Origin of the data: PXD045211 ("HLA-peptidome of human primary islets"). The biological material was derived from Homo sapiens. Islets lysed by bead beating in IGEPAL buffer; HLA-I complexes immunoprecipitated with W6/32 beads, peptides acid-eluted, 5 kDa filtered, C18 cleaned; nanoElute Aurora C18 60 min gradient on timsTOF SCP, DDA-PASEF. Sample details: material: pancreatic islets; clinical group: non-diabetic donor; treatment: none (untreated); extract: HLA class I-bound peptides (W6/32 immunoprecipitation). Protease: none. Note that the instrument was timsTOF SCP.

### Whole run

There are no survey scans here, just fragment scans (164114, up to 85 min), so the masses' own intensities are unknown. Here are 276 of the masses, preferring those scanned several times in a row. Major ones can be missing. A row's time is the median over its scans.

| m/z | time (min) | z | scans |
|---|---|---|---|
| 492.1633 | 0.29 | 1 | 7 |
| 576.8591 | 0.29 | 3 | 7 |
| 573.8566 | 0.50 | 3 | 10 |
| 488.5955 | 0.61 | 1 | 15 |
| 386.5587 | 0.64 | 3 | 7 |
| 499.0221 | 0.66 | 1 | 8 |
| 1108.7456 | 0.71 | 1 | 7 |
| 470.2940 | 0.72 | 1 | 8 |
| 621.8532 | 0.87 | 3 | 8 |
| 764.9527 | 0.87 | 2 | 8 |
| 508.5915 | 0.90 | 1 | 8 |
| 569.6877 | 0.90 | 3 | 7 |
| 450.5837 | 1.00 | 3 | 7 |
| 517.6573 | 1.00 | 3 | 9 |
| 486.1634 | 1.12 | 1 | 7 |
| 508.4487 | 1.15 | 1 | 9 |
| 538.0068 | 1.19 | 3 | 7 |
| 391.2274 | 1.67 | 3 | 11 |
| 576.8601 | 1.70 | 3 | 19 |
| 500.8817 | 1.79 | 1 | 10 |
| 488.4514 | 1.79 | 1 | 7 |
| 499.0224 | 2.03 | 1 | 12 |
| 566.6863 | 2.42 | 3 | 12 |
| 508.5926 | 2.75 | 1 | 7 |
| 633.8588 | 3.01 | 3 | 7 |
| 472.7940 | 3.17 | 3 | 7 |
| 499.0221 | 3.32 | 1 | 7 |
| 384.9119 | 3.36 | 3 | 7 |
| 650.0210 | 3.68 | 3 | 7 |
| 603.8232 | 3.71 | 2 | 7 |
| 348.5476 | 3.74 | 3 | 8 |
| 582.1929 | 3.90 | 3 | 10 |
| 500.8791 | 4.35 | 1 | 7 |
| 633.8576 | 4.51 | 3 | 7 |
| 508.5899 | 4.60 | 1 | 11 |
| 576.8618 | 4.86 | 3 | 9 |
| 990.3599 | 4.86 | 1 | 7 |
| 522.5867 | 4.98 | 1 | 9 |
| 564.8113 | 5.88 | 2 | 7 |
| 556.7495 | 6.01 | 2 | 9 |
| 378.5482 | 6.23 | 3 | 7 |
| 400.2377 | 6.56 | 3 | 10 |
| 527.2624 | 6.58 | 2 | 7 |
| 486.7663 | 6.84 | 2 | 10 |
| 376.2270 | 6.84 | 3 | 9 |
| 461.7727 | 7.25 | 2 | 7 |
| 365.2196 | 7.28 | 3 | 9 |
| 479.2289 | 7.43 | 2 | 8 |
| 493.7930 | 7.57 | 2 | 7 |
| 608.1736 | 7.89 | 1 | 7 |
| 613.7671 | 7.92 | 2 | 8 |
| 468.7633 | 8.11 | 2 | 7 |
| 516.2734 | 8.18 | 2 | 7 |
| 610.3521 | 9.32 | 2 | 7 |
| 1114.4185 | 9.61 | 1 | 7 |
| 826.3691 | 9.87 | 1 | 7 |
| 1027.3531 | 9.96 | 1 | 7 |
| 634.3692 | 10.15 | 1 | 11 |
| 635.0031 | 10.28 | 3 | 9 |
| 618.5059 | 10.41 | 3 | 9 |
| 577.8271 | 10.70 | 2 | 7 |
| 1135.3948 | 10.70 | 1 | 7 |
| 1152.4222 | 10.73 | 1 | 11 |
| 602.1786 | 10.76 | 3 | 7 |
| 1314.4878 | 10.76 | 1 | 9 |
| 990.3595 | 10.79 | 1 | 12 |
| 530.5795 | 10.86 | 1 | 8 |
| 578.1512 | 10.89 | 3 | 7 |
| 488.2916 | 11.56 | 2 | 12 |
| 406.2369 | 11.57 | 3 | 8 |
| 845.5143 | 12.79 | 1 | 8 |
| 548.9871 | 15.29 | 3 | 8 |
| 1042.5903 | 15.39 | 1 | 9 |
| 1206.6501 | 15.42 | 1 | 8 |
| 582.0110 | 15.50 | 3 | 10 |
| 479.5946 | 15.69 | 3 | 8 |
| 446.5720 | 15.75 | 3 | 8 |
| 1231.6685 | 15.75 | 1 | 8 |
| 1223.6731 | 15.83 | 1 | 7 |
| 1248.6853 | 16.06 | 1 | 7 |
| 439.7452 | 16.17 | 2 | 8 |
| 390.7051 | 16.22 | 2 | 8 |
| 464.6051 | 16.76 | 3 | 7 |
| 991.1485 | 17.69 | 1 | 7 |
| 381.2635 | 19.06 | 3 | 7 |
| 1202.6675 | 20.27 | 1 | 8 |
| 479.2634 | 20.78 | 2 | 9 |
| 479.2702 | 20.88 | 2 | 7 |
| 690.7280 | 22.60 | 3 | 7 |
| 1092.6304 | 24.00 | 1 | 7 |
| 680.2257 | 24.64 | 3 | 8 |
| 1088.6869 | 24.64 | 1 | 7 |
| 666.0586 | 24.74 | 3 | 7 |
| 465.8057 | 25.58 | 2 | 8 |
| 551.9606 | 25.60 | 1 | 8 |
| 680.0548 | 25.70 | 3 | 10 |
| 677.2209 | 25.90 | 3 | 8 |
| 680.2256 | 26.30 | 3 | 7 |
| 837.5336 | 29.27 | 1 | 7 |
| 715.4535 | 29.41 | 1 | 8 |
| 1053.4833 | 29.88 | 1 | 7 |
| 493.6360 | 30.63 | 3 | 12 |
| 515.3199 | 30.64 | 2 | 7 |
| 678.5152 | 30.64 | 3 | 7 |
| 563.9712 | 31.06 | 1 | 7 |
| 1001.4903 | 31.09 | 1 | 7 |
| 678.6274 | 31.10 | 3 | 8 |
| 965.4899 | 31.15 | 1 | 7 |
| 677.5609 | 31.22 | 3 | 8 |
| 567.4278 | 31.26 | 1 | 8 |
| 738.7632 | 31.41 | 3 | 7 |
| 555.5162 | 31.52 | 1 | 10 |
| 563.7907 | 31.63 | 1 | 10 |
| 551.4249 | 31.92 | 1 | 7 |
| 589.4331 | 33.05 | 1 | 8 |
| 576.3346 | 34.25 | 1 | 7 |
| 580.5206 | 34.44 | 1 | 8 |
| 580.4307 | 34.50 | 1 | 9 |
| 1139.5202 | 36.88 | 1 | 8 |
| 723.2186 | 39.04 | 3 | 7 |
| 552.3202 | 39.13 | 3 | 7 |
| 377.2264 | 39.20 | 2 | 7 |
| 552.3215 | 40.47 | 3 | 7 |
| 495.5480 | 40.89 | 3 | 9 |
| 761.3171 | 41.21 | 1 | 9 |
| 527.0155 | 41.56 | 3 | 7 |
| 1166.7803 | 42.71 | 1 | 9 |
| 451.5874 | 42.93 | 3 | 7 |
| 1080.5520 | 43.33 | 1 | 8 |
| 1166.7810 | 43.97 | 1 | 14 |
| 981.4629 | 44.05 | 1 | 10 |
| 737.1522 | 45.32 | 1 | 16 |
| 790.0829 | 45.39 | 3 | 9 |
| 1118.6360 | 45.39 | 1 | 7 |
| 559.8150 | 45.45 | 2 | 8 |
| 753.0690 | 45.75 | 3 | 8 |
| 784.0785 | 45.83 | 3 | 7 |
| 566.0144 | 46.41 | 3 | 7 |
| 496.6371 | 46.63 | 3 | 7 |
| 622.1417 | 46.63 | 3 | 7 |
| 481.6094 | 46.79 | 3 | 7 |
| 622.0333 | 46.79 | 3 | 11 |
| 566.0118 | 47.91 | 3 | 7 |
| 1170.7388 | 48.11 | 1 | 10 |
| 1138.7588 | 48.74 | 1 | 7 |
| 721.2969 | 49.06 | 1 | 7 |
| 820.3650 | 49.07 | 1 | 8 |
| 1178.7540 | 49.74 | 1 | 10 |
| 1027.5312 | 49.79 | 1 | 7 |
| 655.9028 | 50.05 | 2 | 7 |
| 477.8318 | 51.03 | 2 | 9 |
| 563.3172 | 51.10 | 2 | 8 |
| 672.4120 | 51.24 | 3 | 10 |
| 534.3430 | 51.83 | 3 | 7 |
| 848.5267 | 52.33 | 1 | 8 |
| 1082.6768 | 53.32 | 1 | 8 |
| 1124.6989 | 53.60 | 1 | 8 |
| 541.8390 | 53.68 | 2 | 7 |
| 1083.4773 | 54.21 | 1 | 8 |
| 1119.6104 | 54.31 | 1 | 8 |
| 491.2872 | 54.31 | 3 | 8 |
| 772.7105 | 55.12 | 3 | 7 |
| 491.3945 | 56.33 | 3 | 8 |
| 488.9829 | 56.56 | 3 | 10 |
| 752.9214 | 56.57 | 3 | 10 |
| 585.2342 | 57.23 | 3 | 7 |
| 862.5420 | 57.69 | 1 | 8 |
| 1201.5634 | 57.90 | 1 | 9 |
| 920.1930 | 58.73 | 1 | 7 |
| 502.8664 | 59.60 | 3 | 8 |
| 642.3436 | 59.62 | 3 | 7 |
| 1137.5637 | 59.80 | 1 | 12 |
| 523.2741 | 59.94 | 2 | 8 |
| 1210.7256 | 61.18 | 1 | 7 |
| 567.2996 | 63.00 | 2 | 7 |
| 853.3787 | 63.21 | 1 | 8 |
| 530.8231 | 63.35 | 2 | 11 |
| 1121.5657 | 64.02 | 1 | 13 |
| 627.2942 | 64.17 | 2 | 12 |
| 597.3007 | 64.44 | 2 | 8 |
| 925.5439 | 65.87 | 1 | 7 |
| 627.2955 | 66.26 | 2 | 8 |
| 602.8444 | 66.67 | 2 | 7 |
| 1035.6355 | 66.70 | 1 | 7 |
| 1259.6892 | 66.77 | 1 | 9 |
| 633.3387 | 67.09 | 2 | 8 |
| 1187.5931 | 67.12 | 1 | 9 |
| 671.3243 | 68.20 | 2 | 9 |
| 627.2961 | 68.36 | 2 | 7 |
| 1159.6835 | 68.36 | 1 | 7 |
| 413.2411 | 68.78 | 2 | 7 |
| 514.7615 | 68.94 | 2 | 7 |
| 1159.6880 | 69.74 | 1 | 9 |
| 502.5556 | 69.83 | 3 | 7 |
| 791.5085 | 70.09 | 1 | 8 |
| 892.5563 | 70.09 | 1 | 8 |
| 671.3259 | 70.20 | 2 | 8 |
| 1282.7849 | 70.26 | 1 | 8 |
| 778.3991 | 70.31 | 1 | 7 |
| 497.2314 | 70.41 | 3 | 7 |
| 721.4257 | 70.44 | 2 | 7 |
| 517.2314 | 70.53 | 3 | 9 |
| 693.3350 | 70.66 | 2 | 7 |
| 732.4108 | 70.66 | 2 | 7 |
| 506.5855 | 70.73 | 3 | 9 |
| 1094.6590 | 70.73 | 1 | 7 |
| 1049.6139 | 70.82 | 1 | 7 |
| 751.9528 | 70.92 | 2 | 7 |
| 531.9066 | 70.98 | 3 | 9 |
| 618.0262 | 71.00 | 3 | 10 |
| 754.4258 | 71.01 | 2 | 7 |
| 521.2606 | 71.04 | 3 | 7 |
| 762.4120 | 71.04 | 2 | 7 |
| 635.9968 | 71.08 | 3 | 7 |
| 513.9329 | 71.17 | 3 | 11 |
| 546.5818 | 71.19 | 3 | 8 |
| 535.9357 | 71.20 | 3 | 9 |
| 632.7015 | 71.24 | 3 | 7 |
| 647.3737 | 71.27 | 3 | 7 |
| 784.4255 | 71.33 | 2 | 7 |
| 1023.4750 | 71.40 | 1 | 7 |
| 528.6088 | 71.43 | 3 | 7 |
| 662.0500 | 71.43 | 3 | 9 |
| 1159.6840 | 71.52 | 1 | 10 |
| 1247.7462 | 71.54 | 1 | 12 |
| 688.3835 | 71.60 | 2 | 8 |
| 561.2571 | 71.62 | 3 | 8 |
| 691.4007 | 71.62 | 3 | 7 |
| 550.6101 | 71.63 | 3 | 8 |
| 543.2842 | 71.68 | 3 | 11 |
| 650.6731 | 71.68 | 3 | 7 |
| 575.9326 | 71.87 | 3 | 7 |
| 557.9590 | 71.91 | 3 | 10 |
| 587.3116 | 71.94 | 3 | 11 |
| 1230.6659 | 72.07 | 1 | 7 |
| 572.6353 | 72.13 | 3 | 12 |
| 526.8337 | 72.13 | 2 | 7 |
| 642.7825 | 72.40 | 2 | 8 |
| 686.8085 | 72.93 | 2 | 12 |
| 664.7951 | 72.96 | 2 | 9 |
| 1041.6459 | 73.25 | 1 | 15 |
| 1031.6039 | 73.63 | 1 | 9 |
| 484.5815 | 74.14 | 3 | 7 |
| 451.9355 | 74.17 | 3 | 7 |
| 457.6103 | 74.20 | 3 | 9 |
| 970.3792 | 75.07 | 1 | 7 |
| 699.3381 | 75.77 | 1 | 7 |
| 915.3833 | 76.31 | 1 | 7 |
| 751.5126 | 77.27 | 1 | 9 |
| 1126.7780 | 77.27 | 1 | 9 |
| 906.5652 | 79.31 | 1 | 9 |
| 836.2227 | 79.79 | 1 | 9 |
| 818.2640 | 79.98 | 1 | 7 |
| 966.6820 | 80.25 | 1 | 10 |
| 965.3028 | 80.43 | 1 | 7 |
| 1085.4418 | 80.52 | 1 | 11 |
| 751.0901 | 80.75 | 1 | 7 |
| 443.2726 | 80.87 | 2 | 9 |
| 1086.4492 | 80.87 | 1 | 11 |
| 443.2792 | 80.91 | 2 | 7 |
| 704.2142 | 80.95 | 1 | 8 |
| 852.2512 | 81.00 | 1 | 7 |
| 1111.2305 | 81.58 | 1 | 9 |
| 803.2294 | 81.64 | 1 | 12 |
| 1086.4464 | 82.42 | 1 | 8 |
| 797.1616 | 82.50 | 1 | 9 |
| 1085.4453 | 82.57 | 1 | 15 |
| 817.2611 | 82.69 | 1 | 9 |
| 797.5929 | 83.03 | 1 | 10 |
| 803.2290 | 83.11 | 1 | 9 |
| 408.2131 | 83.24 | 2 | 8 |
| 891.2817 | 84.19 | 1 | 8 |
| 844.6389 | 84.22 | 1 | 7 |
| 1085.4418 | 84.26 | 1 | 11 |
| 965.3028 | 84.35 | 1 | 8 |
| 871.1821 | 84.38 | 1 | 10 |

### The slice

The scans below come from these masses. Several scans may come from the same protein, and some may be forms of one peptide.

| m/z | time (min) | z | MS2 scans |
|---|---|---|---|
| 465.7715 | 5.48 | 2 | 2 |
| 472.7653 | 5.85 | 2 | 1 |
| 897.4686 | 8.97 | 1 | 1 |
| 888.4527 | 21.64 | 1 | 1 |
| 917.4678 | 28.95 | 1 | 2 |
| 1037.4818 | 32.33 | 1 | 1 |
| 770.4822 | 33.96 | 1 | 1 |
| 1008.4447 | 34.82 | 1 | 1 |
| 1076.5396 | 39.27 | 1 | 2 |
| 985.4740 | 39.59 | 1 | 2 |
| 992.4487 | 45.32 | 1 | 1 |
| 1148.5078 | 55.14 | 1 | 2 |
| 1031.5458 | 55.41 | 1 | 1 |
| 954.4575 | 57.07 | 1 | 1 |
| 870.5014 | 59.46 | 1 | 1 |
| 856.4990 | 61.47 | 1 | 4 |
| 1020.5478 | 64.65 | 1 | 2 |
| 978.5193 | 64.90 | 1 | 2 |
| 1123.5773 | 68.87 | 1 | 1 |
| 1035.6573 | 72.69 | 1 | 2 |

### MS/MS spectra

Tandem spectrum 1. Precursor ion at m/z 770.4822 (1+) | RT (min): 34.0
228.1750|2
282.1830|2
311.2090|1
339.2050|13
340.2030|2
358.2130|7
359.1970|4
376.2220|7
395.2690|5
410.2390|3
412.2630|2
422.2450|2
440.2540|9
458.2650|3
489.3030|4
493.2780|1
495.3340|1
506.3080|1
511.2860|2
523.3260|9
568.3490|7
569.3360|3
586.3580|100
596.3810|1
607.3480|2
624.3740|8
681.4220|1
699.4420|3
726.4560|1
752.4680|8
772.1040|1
ID: ALPLQTK (confidence 0.90)
Annotated peaks: 282.1830: b3, 339.2050: internal PLQ, 340.2030: internal PLQ M+1, 358.2130: y3-18, 376.2220: y3, 395.2690: b4, 440.2540: internal PLQT, 489.3030: y4, 495.3340: a5, 523.3260: b5, 568.3490: y5-18, 569.3360: y5-17, 586.3580: y5, 596.3810: a6, 607.3480: b6-17, 624.3740: b6, 699.4420: y6, 752.4680: p-18

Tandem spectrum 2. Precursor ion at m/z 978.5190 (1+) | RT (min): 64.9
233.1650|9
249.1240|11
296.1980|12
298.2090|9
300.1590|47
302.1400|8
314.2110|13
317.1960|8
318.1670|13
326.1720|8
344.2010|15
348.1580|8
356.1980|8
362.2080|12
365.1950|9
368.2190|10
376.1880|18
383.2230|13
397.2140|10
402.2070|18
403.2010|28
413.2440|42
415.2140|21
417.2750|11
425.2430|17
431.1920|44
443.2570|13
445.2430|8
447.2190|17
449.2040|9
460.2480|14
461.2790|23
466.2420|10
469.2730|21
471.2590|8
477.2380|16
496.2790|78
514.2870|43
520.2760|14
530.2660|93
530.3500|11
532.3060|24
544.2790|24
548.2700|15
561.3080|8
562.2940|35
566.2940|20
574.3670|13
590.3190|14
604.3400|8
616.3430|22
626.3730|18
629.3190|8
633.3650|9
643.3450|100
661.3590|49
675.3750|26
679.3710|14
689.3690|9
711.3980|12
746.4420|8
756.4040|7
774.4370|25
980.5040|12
ID: AEVLTFLDA (confidence 0.99)
Annotated peaks: 296.1980: internal VLT-18, 300.1590: b3, 314.2110: internal VLT, 318.1670: y3, 344.2010: internal LTF-18, 362.2080: internal LTF, 376.1880: internal FLD, 413.2440: b4, 443.2570: internal EVLT, 447.2190: y4-18, 461.2790: internal VLTF, 477.2380: internal TFLD, 496.2790: b5-18, 514.2870: b5, 548.2700: y5-18, 566.2940: y5, 633.3650: a6, 643.3450: b6-18, 661.3590: b6, 679.3710: y6, 746.4420: a7, 774.4370: b7

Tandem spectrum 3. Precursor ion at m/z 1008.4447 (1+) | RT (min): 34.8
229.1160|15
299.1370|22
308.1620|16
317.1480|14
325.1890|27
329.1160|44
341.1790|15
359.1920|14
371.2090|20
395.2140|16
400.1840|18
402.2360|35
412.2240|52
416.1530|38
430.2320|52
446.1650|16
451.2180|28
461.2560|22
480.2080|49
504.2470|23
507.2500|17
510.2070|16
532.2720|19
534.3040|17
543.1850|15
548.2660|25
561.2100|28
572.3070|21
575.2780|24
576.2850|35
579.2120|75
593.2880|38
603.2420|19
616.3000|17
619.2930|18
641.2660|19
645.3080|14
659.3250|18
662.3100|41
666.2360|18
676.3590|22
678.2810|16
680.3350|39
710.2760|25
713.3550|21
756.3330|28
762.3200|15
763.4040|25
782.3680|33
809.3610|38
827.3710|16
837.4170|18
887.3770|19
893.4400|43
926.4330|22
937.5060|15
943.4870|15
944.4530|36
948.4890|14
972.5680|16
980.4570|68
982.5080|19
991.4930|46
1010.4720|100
ID: AASSIYSM(ox)Y (confidence 0.99)
Annotated peaks: 299.1370: b4-18, 317.1480: b4, 329.1160: y2, 359.1920: internal ASSI, 402.2360: a5, 412.2240: b5-18, 416.1530: y3, 430.2320: b5, 451.2180: internal SSIY, 561.2100: y4-18, 575.2780: b6-18, 579.2120: y4, 593.2880: b6, 662.3100: b7-18, 680.3350: b7, 809.3610: b8-18, 827.3710: b8, 944.4530: p-64

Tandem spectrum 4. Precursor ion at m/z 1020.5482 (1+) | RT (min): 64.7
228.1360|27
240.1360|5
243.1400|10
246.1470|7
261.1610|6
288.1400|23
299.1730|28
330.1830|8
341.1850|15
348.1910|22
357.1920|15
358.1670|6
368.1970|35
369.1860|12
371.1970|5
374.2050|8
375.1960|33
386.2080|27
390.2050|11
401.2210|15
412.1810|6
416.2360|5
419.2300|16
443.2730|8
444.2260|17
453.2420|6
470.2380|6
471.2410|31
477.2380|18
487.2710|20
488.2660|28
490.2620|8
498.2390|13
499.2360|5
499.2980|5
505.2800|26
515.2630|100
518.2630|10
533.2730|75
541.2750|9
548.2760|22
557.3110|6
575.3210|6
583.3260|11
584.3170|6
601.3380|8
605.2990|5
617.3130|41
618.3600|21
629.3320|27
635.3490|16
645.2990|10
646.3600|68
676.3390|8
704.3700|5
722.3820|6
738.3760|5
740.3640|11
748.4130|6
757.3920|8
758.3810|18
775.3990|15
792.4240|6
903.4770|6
ID: NLASFIEQV (confidence 0.99)
Annotated peaks: 228.1360: b2, 243.1400: internal IE, 246.1470: y2, 261.1610: internal FI, 299.1730: b3, 330.1830: internal SFI-18, 348.1910: internal SFI, 368.1970: b4-18, 369.1860: b4-17, 371.1970: internal IEQ, 375.1960: y3, 386.2080: b4, 390.2050: internal FIE, 419.2300: internal LASF, 471.2410: y4-17, 477.2380: internal SFIE, 488.2660: y4, 505.2800: a5, 515.2630: b5-18, 518.2630: internal FIEQ, 533.2730: b5, 617.3130: y5-18, 618.3600: a6, 629.3320: b6-17, 635.3490: y5, 646.3600: b6, 704.3700: y6-18, 722.3820: y6, 757.3920: b7-18, 758.3810: b7-17, 775.3990: b7, 903.4770: b8

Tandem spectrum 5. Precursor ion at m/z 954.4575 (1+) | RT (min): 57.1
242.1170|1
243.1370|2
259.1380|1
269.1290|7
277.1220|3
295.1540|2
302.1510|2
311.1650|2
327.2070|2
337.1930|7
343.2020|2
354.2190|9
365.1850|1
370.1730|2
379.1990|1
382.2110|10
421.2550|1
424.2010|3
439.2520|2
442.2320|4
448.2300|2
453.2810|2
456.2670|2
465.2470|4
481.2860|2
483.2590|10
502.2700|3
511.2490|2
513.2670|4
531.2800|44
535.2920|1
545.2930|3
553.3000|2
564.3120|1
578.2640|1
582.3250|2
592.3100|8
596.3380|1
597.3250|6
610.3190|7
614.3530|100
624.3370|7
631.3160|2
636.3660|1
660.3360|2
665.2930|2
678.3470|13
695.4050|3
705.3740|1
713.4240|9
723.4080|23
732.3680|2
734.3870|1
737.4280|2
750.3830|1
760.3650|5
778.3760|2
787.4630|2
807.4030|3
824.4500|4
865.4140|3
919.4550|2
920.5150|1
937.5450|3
ID: FEFPGSLSA (confidence 0.98)
Annotated peaks: 242.1170: internal PGS, 277.1220: b2, 302.1510: internal FPG, 424.2010: b3, 442.2320: internal PGSLS, 513.2670: y6-18, 531.2800: y6, 578.2640: b5, 660.3360: y7-18, 665.2930: b6, 678.3470: y7, 750.3830: a7, 760.3650: b7-18, 778.3760: b7, 807.4030: y8, 865.4140: b8

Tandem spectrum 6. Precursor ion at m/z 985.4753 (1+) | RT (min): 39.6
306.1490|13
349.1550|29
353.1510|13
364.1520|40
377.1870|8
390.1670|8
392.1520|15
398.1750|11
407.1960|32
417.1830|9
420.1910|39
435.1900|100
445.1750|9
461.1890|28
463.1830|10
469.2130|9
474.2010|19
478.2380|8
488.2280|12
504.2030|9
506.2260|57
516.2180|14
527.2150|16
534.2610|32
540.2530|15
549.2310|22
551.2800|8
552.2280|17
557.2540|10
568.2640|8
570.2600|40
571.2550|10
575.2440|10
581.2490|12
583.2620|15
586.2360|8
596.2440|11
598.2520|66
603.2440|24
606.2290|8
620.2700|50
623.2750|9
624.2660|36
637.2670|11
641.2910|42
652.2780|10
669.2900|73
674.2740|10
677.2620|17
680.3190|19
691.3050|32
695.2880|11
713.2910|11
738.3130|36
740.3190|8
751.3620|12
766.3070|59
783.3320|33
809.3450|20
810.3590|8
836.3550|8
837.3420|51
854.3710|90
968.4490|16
ID: YAAEYANAL (confidence 0.99)
Annotated peaks: 306.1490: b3, 349.1550: internal YAN, 364.1520: internal AEY, 407.1960: a4, 417.1830: b4-18, 420.1910: internal YANA, 435.1900: b4, 534.2610: y5-17, 551.2800: y5, 570.2600: a5, 571.2550: a5 M+1, 598.2520: b5, 641.2910: a6, 669.2900: b6, 680.3190: y6, 751.3620: y7, 766.3070: b7-17, 783.3320: b7, 836.3550: b8-18, 837.3420: b8-17, 854.3710: b8, 968.4490: p-17

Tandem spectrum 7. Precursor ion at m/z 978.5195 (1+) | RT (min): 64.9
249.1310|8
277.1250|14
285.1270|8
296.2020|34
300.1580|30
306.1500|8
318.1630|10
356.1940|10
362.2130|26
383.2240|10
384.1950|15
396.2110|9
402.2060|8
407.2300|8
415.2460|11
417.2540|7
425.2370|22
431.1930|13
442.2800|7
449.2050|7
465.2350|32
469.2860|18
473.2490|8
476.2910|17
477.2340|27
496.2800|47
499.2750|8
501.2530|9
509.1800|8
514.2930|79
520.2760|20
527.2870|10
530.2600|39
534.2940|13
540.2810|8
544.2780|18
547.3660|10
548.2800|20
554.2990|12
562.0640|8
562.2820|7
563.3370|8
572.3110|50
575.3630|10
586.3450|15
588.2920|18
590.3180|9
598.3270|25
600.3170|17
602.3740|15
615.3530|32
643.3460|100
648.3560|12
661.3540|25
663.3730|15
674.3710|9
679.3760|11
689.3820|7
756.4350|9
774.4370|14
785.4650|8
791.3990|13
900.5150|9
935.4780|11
The same precursor as scan 2 and at about the same time. Recurring here: scan 2's b3, b5, b6, b7, y3 and y6.
ID: AEVLTFLDA (confidence 0.99)
Annotated peaks: 300.1580: b3, 318.1630: y3, 362.2130: internal LTF, 465.2350: y4, 477.2340: internal TFLD, 496.2800: b5-18, 514.2930: b5, 548.2800: y5-18, 643.3460: b6-18, 661.3540: b6, 679.3760: y6, 756.4350: b7-18, 774.4370: b7

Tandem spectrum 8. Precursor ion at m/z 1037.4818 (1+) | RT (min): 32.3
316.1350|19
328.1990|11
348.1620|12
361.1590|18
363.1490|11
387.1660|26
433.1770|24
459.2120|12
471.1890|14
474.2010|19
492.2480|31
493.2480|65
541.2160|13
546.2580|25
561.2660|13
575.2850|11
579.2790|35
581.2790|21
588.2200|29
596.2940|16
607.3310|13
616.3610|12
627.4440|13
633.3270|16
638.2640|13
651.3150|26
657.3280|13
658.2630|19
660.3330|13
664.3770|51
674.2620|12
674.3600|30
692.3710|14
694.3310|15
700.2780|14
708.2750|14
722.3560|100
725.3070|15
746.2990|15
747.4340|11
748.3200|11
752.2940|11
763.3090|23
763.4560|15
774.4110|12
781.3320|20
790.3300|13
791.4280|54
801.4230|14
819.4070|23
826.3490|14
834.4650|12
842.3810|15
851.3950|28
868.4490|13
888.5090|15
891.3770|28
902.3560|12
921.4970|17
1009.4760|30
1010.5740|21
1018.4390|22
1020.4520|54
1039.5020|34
ID: WEAASMSQK (confidence 0.99)
Annotated peaks: 316.1350: b2, 361.1590: internal AASM, 387.1660: b3, 493.2480: y4, 651.3150: y6, 658.2630: b6-18, 722.3560: y7, 763.3090: b7, 851.3950: y8, 891.3770: b8, 1020.4520: p-17

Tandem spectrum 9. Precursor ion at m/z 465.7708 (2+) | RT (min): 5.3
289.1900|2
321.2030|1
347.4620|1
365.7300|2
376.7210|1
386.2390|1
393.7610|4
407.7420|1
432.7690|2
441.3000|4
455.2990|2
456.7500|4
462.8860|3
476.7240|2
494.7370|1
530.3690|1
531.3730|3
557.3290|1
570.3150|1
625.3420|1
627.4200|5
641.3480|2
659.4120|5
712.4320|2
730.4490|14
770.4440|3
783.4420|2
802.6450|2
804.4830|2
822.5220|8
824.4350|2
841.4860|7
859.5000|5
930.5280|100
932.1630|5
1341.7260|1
ID: AEAEKIKAA (confidence 0.99)
Annotated peaks: 289.1900: y3, 321.2030: y6-18^2+, 365.7300: y7^2+, 376.7210: b7-18^2+, 530.3690: y5, 659.4120: y6, 712.4320: y7-18, 730.4490: y7, 770.4440: b7, 841.4860: b8, 859.5000: y8, 930.5280: p

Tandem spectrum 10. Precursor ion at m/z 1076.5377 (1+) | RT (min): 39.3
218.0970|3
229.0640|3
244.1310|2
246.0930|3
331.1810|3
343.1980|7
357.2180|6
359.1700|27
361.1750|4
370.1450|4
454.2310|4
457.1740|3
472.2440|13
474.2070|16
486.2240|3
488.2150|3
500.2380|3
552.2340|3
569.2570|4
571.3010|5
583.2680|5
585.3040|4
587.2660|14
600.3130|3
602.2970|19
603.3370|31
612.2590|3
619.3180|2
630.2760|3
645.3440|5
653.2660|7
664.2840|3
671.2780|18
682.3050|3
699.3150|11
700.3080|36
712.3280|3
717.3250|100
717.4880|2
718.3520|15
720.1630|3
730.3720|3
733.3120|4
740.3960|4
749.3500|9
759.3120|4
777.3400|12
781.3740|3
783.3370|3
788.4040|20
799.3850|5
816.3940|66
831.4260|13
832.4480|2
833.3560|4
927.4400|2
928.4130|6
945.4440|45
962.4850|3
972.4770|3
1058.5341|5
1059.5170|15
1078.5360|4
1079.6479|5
ID: NMIDKDVEL (confidence 0.99)
Annotated peaks: 218.0970: a2, 244.1310: internal DK, 246.0930: b2, 331.1810: a3, 343.1980: internal KDV, 357.2180: internal IDK, 359.1700: b3, 457.1740: b4-17, 472.2440: internal IDKD, 474.2070: b4, 585.3040: y5-18, 602.2970: b5, 603.3370: y5, 699.3150: b6-18, 700.3080: b6-17, 717.3250: b6, 718.3520: y6, 788.4040: a7, 799.3850: b7-17, 816.3940: b7, 831.4260: y7, 927.4400: b8-18, 928.4130: b8-17, 945.4440: b8, 962.4850: y8, 1058.5341: p-18, 1059.5170: p-17

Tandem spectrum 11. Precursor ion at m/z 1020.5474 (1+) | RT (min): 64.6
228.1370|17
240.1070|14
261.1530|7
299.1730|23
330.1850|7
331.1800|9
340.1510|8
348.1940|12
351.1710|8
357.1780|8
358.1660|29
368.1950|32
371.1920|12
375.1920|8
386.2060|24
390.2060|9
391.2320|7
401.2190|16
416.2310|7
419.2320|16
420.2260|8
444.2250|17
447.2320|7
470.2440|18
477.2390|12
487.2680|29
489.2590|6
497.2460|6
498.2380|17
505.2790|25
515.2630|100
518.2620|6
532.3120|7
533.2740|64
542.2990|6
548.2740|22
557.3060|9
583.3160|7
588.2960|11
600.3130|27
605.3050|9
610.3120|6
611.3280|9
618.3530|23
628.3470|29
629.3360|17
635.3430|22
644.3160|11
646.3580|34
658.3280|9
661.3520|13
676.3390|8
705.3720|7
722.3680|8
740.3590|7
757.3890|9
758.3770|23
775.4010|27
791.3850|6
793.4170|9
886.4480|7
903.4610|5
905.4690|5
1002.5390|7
The same precursor as scan 4 and at about the same time. Shared peaks include that scan's b4, b5, b6, b7, b8, y3, y5 and y6.
ID: NLASFIEQV (confidence 0.99)
Annotated peaks: 228.1370: b2, 299.1730: b3, 330.1850: internal SFI-18, 348.1940: internal SFI, 357.1780: y3-18, 368.1950: b4-18, 371.1920: internal IEQ, 375.1920: y3, 386.2060: b4, 390.2060: internal FIE, 419.2320: internal LASF, 477.2390: internal SFIE, 505.2790: a5, 515.2630: b5-18, 518.2620: internal FIEQ, 533.2740: b5, 628.3470: b6-18, 629.3360: b6-17, 635.3430: y5, 646.3580: b6, 722.3680: y6, 757.3890: b7-18, 758.3770: b7-17, 775.4010: b7, 793.4170: y7, 903.4610: b8, 1002.5390: p-18

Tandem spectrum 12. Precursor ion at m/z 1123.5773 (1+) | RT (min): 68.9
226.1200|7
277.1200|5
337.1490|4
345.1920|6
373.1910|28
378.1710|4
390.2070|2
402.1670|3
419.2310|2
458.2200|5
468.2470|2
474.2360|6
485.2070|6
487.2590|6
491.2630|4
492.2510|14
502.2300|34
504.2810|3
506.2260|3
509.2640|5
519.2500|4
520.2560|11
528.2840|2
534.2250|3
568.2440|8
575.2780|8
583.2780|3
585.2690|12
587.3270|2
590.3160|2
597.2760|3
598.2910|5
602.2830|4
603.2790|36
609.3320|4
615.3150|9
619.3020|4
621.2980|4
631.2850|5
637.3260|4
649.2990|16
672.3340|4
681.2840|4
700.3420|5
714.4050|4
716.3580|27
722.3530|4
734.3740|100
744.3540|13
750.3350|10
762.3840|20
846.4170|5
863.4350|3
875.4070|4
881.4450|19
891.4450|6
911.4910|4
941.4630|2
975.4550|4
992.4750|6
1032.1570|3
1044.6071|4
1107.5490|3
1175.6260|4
ID: LEFPQFETL (confidence 0.99)
Annotated peaks: 226.1200: internal PQ, 277.1200: internal EF, 373.1910: internal FPQ, 378.1710: internal FET, 390.2070: b3, 487.2590: b4, 491.2630: y4-18, 502.2300: internal EFPQ, 506.2260: internal QFET, 509.2640: y4, 520.2560: internal FPQF, 587.3270: a5, 598.2910: b5-17, 603.2790: internal PQFET, 615.3150: b5, 619.3020: y5-18, 637.3260: y5, 716.3580: y6-18, 734.3740: y6, 762.3840: b6, 863.4350: y7-18, 881.4450: y7, 891.4450: b7, 975.4550: b8-17, 992.4750: b8

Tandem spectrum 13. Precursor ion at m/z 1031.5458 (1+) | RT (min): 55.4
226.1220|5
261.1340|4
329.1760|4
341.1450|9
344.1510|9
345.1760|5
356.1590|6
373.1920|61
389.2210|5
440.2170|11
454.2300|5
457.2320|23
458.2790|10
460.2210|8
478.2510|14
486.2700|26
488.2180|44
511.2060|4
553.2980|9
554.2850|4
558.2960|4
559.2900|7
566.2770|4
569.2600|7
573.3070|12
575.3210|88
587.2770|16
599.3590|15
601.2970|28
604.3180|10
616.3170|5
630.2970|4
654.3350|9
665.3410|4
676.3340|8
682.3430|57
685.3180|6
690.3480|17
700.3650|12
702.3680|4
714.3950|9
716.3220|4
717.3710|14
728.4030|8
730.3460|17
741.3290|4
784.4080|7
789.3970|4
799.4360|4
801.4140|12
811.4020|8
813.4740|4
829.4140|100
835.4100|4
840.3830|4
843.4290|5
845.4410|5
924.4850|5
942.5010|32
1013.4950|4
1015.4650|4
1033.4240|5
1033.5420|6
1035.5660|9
ID: IEVDPQFIA (confidence 0.99)
Annotated peaks: 226.1220: internal PQ, 341.1450: internal DPQ, 344.1510: internal EVD, 373.1920: internal PQF, 389.2210: internal QFI, 440.2170: internal VDPQ, 457.2320: b4, 486.2700: internal PQFI, 488.2180: internal DPQF, 554.2850: b5, 558.2960: y5-17, 575.3210: y5, 682.3430: b6, 690.3480: y6, 801.4140: a7, 811.4020: b7-18, 829.4140: b7, 924.4850: b8-18, 942.5010: b8

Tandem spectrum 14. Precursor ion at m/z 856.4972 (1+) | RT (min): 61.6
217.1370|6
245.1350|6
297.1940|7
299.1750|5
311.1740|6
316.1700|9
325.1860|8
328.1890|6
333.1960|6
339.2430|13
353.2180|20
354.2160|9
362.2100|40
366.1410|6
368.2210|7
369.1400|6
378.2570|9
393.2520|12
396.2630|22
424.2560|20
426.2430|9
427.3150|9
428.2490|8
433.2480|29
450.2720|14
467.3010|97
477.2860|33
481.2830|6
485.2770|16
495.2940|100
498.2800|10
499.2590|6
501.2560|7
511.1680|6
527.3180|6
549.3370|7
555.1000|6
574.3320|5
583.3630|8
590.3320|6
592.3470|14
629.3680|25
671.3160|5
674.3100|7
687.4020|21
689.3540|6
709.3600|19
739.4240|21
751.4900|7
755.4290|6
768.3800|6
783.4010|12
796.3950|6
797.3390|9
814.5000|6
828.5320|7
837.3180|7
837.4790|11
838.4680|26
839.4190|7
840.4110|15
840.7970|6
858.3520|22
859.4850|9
ID: GLGPVAPFV (confidence 0.99)
Annotated peaks: 297.1940: a4, 316.1700: internal APF, 325.1860: b4, 362.2100: y3, 396.2630: a5, 424.2560: b5, 433.2480: y4, 467.3010: a6, 477.2860: b6-18, 495.2940: b6, 574.3320: b7-18, 592.3470: b7, 629.3680: y6, 739.4240: b8

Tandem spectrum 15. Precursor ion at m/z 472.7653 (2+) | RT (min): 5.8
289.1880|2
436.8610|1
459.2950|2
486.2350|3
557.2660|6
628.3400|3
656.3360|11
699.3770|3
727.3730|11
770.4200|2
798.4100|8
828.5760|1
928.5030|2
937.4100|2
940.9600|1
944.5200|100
ID: RVDDAVAAK (confidence 0.98)
Annotated peaks: 289.1880: y3, 459.2950: y5, 486.2350: b4, 557.2660: b5, 628.3400: a6, 656.3360: b6, 699.3770: a7, 727.3730: b7, 770.4200: a8, 798.4100: b8, 944.5200: p

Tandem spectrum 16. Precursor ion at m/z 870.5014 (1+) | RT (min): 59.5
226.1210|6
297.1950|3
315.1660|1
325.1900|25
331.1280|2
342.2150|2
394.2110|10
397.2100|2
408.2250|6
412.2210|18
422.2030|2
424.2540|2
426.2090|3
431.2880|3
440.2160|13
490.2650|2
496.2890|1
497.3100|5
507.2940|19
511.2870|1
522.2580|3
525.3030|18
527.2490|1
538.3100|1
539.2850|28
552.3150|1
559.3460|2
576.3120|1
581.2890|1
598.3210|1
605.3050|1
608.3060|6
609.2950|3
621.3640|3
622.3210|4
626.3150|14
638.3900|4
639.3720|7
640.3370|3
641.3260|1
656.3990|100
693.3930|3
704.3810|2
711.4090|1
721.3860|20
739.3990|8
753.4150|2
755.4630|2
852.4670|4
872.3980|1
ID: DVPQVSLI (confidence 0.99)
Annotated peaks: 226.1210: internal PQ, 315.1660: internal QVS, 325.1900: internal VPQ, 412.2210: a4, 422.2030: b4-18, 424.2540: internal VPQV, 431.2880: y4, 440.2160: b4, 511.2870: a5, 522.2580: b5-17, 525.3030: internal PQVSL, 539.2850: b5, 559.3460: y5, 598.3210: a6, 608.3060: b6-18, 609.2950: b6-17, 626.3150: b6, 638.3900: y6-18, 639.3720: y6-17, 656.3990: y6, 711.4090: a7, 721.3860: b7-18, 739.3990: b7, 755.4630: y7

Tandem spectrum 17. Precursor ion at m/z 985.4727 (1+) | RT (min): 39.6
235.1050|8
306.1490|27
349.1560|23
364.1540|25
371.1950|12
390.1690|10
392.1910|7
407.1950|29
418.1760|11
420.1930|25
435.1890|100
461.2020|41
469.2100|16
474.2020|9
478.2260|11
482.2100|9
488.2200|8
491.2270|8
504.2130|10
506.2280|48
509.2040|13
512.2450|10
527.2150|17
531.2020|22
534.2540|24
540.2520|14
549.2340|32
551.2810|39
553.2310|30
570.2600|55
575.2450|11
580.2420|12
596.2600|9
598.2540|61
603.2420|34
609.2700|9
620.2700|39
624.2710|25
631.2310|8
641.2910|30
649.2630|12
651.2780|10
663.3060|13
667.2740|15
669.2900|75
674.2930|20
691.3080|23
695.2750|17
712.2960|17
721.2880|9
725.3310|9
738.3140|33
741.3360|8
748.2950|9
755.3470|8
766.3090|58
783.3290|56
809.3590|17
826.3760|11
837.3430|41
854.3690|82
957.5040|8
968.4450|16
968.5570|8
Same precursor as scan 6 and at about the same time. Recurring here: scan 6's b3, b4, b5, b6, b7, b8 and y5.
ID: YAAEYANAL (confidence 0.99)
Annotated peaks: 235.1050: b2, 306.1490: b3, 349.1560: internal YAN, 364.1540: internal AEY, 371.1950: y4-17, 407.1950: a4, 420.1930: internal YANA, 435.1890: b4, 534.2540: y5-17, 551.2810: y5, 570.2600: a5, 580.2420: b5-18, 598.2540: b5, 641.2910: a6, 651.2780: b6-18, 663.3060: y6-17, 669.2900: b6, 755.3470: a7, 766.3090: b7-17, 783.3290: b7, 826.3760: a8, 837.3430: b8-17, 854.3690: b8, 968.4450: p-17

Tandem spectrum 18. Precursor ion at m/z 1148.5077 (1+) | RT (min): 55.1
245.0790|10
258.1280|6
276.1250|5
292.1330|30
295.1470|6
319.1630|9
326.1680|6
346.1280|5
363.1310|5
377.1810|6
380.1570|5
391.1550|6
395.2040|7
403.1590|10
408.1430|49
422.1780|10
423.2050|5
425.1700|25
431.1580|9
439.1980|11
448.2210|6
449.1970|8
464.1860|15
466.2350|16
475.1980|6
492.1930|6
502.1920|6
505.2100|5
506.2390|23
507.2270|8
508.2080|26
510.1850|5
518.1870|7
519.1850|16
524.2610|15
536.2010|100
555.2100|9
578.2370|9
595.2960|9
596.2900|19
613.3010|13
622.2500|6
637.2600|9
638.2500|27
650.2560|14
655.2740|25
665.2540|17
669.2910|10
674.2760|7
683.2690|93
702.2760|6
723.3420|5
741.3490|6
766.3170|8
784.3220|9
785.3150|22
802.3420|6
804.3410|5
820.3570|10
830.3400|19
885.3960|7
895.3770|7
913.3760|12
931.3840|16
ID: DEYQFFTQA (confidence 0.99)
Annotated peaks: 245.0790: b2, 292.1330: internal YQ, 295.1470: internal FF, 319.1630: y3, 377.1810: internal FTQ, 408.1430: b3, 423.2050: internal QFF, 439.1980: internal YQF, 448.2210: y4-18, 466.2350: y4, 508.2080: a4, 518.1870: b4-18, 524.2610: internal QFFT, 536.2010: b4, 595.2960: y5-18, 613.3010: y5, 655.2740: a5, 665.2540: b5-18, 683.2690: b5, 723.3420: y6-18, 802.3420: a6, 830.3400: b6, 913.3760: b7-18, 931.3840: b7

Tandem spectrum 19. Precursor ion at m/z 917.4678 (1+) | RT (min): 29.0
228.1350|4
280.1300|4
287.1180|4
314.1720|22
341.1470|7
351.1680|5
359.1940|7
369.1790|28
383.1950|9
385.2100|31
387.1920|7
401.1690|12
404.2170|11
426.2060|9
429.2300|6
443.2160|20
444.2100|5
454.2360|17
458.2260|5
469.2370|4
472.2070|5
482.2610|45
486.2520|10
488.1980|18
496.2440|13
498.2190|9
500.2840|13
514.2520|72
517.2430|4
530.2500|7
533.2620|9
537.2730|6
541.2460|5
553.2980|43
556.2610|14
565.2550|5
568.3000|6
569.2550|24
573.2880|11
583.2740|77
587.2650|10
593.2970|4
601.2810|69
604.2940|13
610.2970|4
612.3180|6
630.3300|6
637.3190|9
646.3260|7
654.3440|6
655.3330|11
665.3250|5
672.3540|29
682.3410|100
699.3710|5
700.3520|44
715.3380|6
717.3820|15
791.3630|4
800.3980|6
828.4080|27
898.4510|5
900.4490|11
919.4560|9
ID: AEIAESVQA (confidence 0.90); EALAESVAQ (confidence 0.10)
Different peptides fit this precursor.
Annotated peaks, assuming the first: 228.1350: internal VQ, 314.1720: b3, 385.2100: b4, 387.1920: y4-17, 404.2170: y4, 443.2160: internal EIAE, 444.2100: internal ESVQ, 486.2520: a5, 496.2440: b5-18, 514.2520: b5, 533.2620: y5, 573.2880: a6, 583.2740: b6-18, 587.2650: y6-17, 601.2810: b6, 604.2940: y6, 672.3540: a7, 682.3410: b7-18, 699.3710: y7-18, 700.3520: b7, 717.3820: y7, 828.4080: b8, 900.4490: p-17

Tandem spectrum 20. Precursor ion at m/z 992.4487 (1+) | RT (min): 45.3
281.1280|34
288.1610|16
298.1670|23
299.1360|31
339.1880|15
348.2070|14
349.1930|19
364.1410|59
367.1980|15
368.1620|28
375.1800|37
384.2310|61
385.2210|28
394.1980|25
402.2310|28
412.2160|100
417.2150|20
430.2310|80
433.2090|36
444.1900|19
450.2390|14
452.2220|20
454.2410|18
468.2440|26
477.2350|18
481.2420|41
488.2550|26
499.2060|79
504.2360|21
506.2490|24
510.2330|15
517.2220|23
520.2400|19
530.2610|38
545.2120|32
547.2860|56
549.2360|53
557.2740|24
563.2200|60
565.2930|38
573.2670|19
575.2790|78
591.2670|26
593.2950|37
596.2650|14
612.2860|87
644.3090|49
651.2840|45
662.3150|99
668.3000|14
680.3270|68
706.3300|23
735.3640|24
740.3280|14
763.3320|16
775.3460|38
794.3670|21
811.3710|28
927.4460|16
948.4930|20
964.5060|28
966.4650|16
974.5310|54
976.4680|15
Compared with scan 3, this peptide measures about 16.00 Da lighter. Recurring here: that scan's b5, b6 and b7. Shifted by that mass: scan 3's b8 to 811.3710, y4 to 563.2200.
ID: AASSIYSMY (confidence 0.99)
Annotated peaks: 288.1610: internal SSI, 299.1360: b4-18, 402.2310: a5, 412.2160: b5-18, 430.2310: b5, 545.2120: y4-18, 563.2200: y4, 565.2930: a6, 575.2790: b6-18, 593.2950: b6, 662.3150: b7-18, 680.3270: b7, 763.3320: y6, 811.3710: b8

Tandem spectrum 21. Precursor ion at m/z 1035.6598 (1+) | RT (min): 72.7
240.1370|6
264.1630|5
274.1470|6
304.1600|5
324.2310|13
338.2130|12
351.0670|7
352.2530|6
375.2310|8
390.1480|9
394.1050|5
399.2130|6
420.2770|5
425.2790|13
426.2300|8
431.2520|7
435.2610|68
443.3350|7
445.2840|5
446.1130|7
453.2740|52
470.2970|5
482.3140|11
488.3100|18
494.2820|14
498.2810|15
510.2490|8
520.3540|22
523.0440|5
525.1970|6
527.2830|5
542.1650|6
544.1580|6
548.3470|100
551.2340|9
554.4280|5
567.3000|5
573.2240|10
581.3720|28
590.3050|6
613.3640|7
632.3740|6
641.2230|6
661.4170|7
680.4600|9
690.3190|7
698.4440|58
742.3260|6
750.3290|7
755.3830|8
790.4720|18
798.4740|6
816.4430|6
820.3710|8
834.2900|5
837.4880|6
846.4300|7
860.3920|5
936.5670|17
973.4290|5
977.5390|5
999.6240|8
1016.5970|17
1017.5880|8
ID: (pyro)-QLLPLLEKV (confidence 0.99)
Annotated peaks: 324.2310: internal LLP, 338.2130: b3, 375.2310: y3, 435.2610: b4, 453.2740: internal PLLE, 470.2970: y4-18, 488.3100: y4, 520.3540: a5, 548.3470: b5, 581.3720: internal PLLEK, 661.4170: b6, 698.4440: y6, 790.4720: b7

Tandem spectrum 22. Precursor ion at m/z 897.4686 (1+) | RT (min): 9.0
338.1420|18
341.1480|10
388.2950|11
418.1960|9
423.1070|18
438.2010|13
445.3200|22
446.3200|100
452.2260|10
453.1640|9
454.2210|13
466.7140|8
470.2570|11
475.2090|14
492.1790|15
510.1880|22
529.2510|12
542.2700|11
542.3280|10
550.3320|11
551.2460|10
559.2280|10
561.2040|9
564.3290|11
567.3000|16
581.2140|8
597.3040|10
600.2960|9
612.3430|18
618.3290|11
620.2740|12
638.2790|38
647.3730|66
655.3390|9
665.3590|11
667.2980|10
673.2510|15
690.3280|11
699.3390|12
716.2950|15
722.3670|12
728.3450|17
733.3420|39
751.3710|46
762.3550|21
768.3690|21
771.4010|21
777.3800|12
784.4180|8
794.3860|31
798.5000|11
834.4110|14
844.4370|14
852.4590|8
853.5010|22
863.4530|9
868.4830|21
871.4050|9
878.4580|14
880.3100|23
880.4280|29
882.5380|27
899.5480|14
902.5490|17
ID: SYSDGKLK (confidence 0.99)
Annotated peaks: 338.1420: b3, 388.2950: y3, 445.3200: y4, 453.1640: b4, 492.1790: b5-18, 510.1880: b5, 542.3280: y5-18, 620.2740: b6-18, 638.2790: b6, 647.3730: y6, 733.3420: b7-18, 751.3710: b7, 880.4280: p-17

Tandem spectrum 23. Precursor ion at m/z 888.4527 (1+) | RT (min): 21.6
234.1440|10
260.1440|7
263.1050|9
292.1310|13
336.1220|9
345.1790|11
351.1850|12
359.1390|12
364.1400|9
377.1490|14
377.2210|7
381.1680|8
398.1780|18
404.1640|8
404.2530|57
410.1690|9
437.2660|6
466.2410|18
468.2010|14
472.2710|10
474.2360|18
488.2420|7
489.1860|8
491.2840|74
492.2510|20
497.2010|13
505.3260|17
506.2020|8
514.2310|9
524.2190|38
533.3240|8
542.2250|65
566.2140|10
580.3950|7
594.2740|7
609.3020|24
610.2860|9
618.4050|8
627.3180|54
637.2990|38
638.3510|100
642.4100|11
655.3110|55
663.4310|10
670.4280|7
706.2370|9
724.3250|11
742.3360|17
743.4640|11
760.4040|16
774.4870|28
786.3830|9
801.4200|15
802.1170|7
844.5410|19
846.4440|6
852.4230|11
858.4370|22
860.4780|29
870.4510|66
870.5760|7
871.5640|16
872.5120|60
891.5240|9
ID: SYFSGLSK (confidence 0.99)
Annotated peaks: 234.1440: y2, 292.1310: internal FSG, 345.1790: internal SGLS, 398.1780: b3, 404.2530: y4, 491.2840: y5, 514.2310: a5, 524.2190: b5-18, 542.2250: b5, 627.3180: a6, 637.2990: b6-18, 638.3510: y6, 655.3110: b6, 724.3250: b7-18, 742.3360: b7, 801.4200: y7, 870.4510: p-18

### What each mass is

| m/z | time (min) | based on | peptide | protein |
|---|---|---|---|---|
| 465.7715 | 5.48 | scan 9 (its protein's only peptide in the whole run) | AEAEKIKAA | MRPL12 (rests on one peptide) |
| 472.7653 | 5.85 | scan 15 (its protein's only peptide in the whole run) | RVDDAVAAK | TMEM141 (rests on one peptide) |
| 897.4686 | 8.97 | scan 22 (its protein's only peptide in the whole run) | SYSDGKLK | MLH1 (rests on one peptide) |
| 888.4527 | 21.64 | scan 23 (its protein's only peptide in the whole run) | SYFSGLSK | ALAS1 (rests on one peptide) |
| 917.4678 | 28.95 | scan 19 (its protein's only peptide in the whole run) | AEIAESVQA | AAGAB (rests on one peptide) |
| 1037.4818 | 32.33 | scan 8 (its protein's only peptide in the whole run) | WEAASMSQK | NOL6 (rests on one peptide) |
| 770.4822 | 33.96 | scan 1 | ALPLQTK | - |
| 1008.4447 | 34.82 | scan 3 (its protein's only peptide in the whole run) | AASSIYSM(ox)Y | TP53BP2 (rests on one peptide) |
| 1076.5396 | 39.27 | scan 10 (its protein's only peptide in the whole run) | NMIDKDVEL | COBLL1 (rests on one peptide) |
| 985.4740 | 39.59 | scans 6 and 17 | YAAEYANAL | DUOXA2 |
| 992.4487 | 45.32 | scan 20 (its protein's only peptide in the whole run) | AASSIYSMY | TP53BP2 (rests on one peptide) |
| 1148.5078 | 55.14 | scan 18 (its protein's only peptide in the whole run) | DEYQFFTQA | IPO8 (rests on one peptide) |
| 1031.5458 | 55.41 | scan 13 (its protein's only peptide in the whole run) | IEVDPQFIA | BICC1 (rests on one peptide) |
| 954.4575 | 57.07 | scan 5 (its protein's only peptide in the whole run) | FEFPGSLSA | RUSC2 (rests on one peptide) |
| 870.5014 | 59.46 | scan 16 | DVPQVSLI | EIF4A3 |
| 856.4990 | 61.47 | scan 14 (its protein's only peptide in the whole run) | GLGPVAPFV | MFSD5 (rests on one peptide) |
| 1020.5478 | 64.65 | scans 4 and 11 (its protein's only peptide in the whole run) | NLASFIEQV | PCBD1 (rests on one peptide) |
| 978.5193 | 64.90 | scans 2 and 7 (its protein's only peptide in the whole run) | AEVLTFLDA | GALNT6 (rests on one peptide) |
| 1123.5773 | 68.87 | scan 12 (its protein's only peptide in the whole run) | LEFPQFETL | FBXO38 (rests on one peptide) |
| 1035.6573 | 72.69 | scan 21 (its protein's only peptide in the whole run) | (pyro)-QLLPLLEKV | TANGO6 (rests on one peptide) |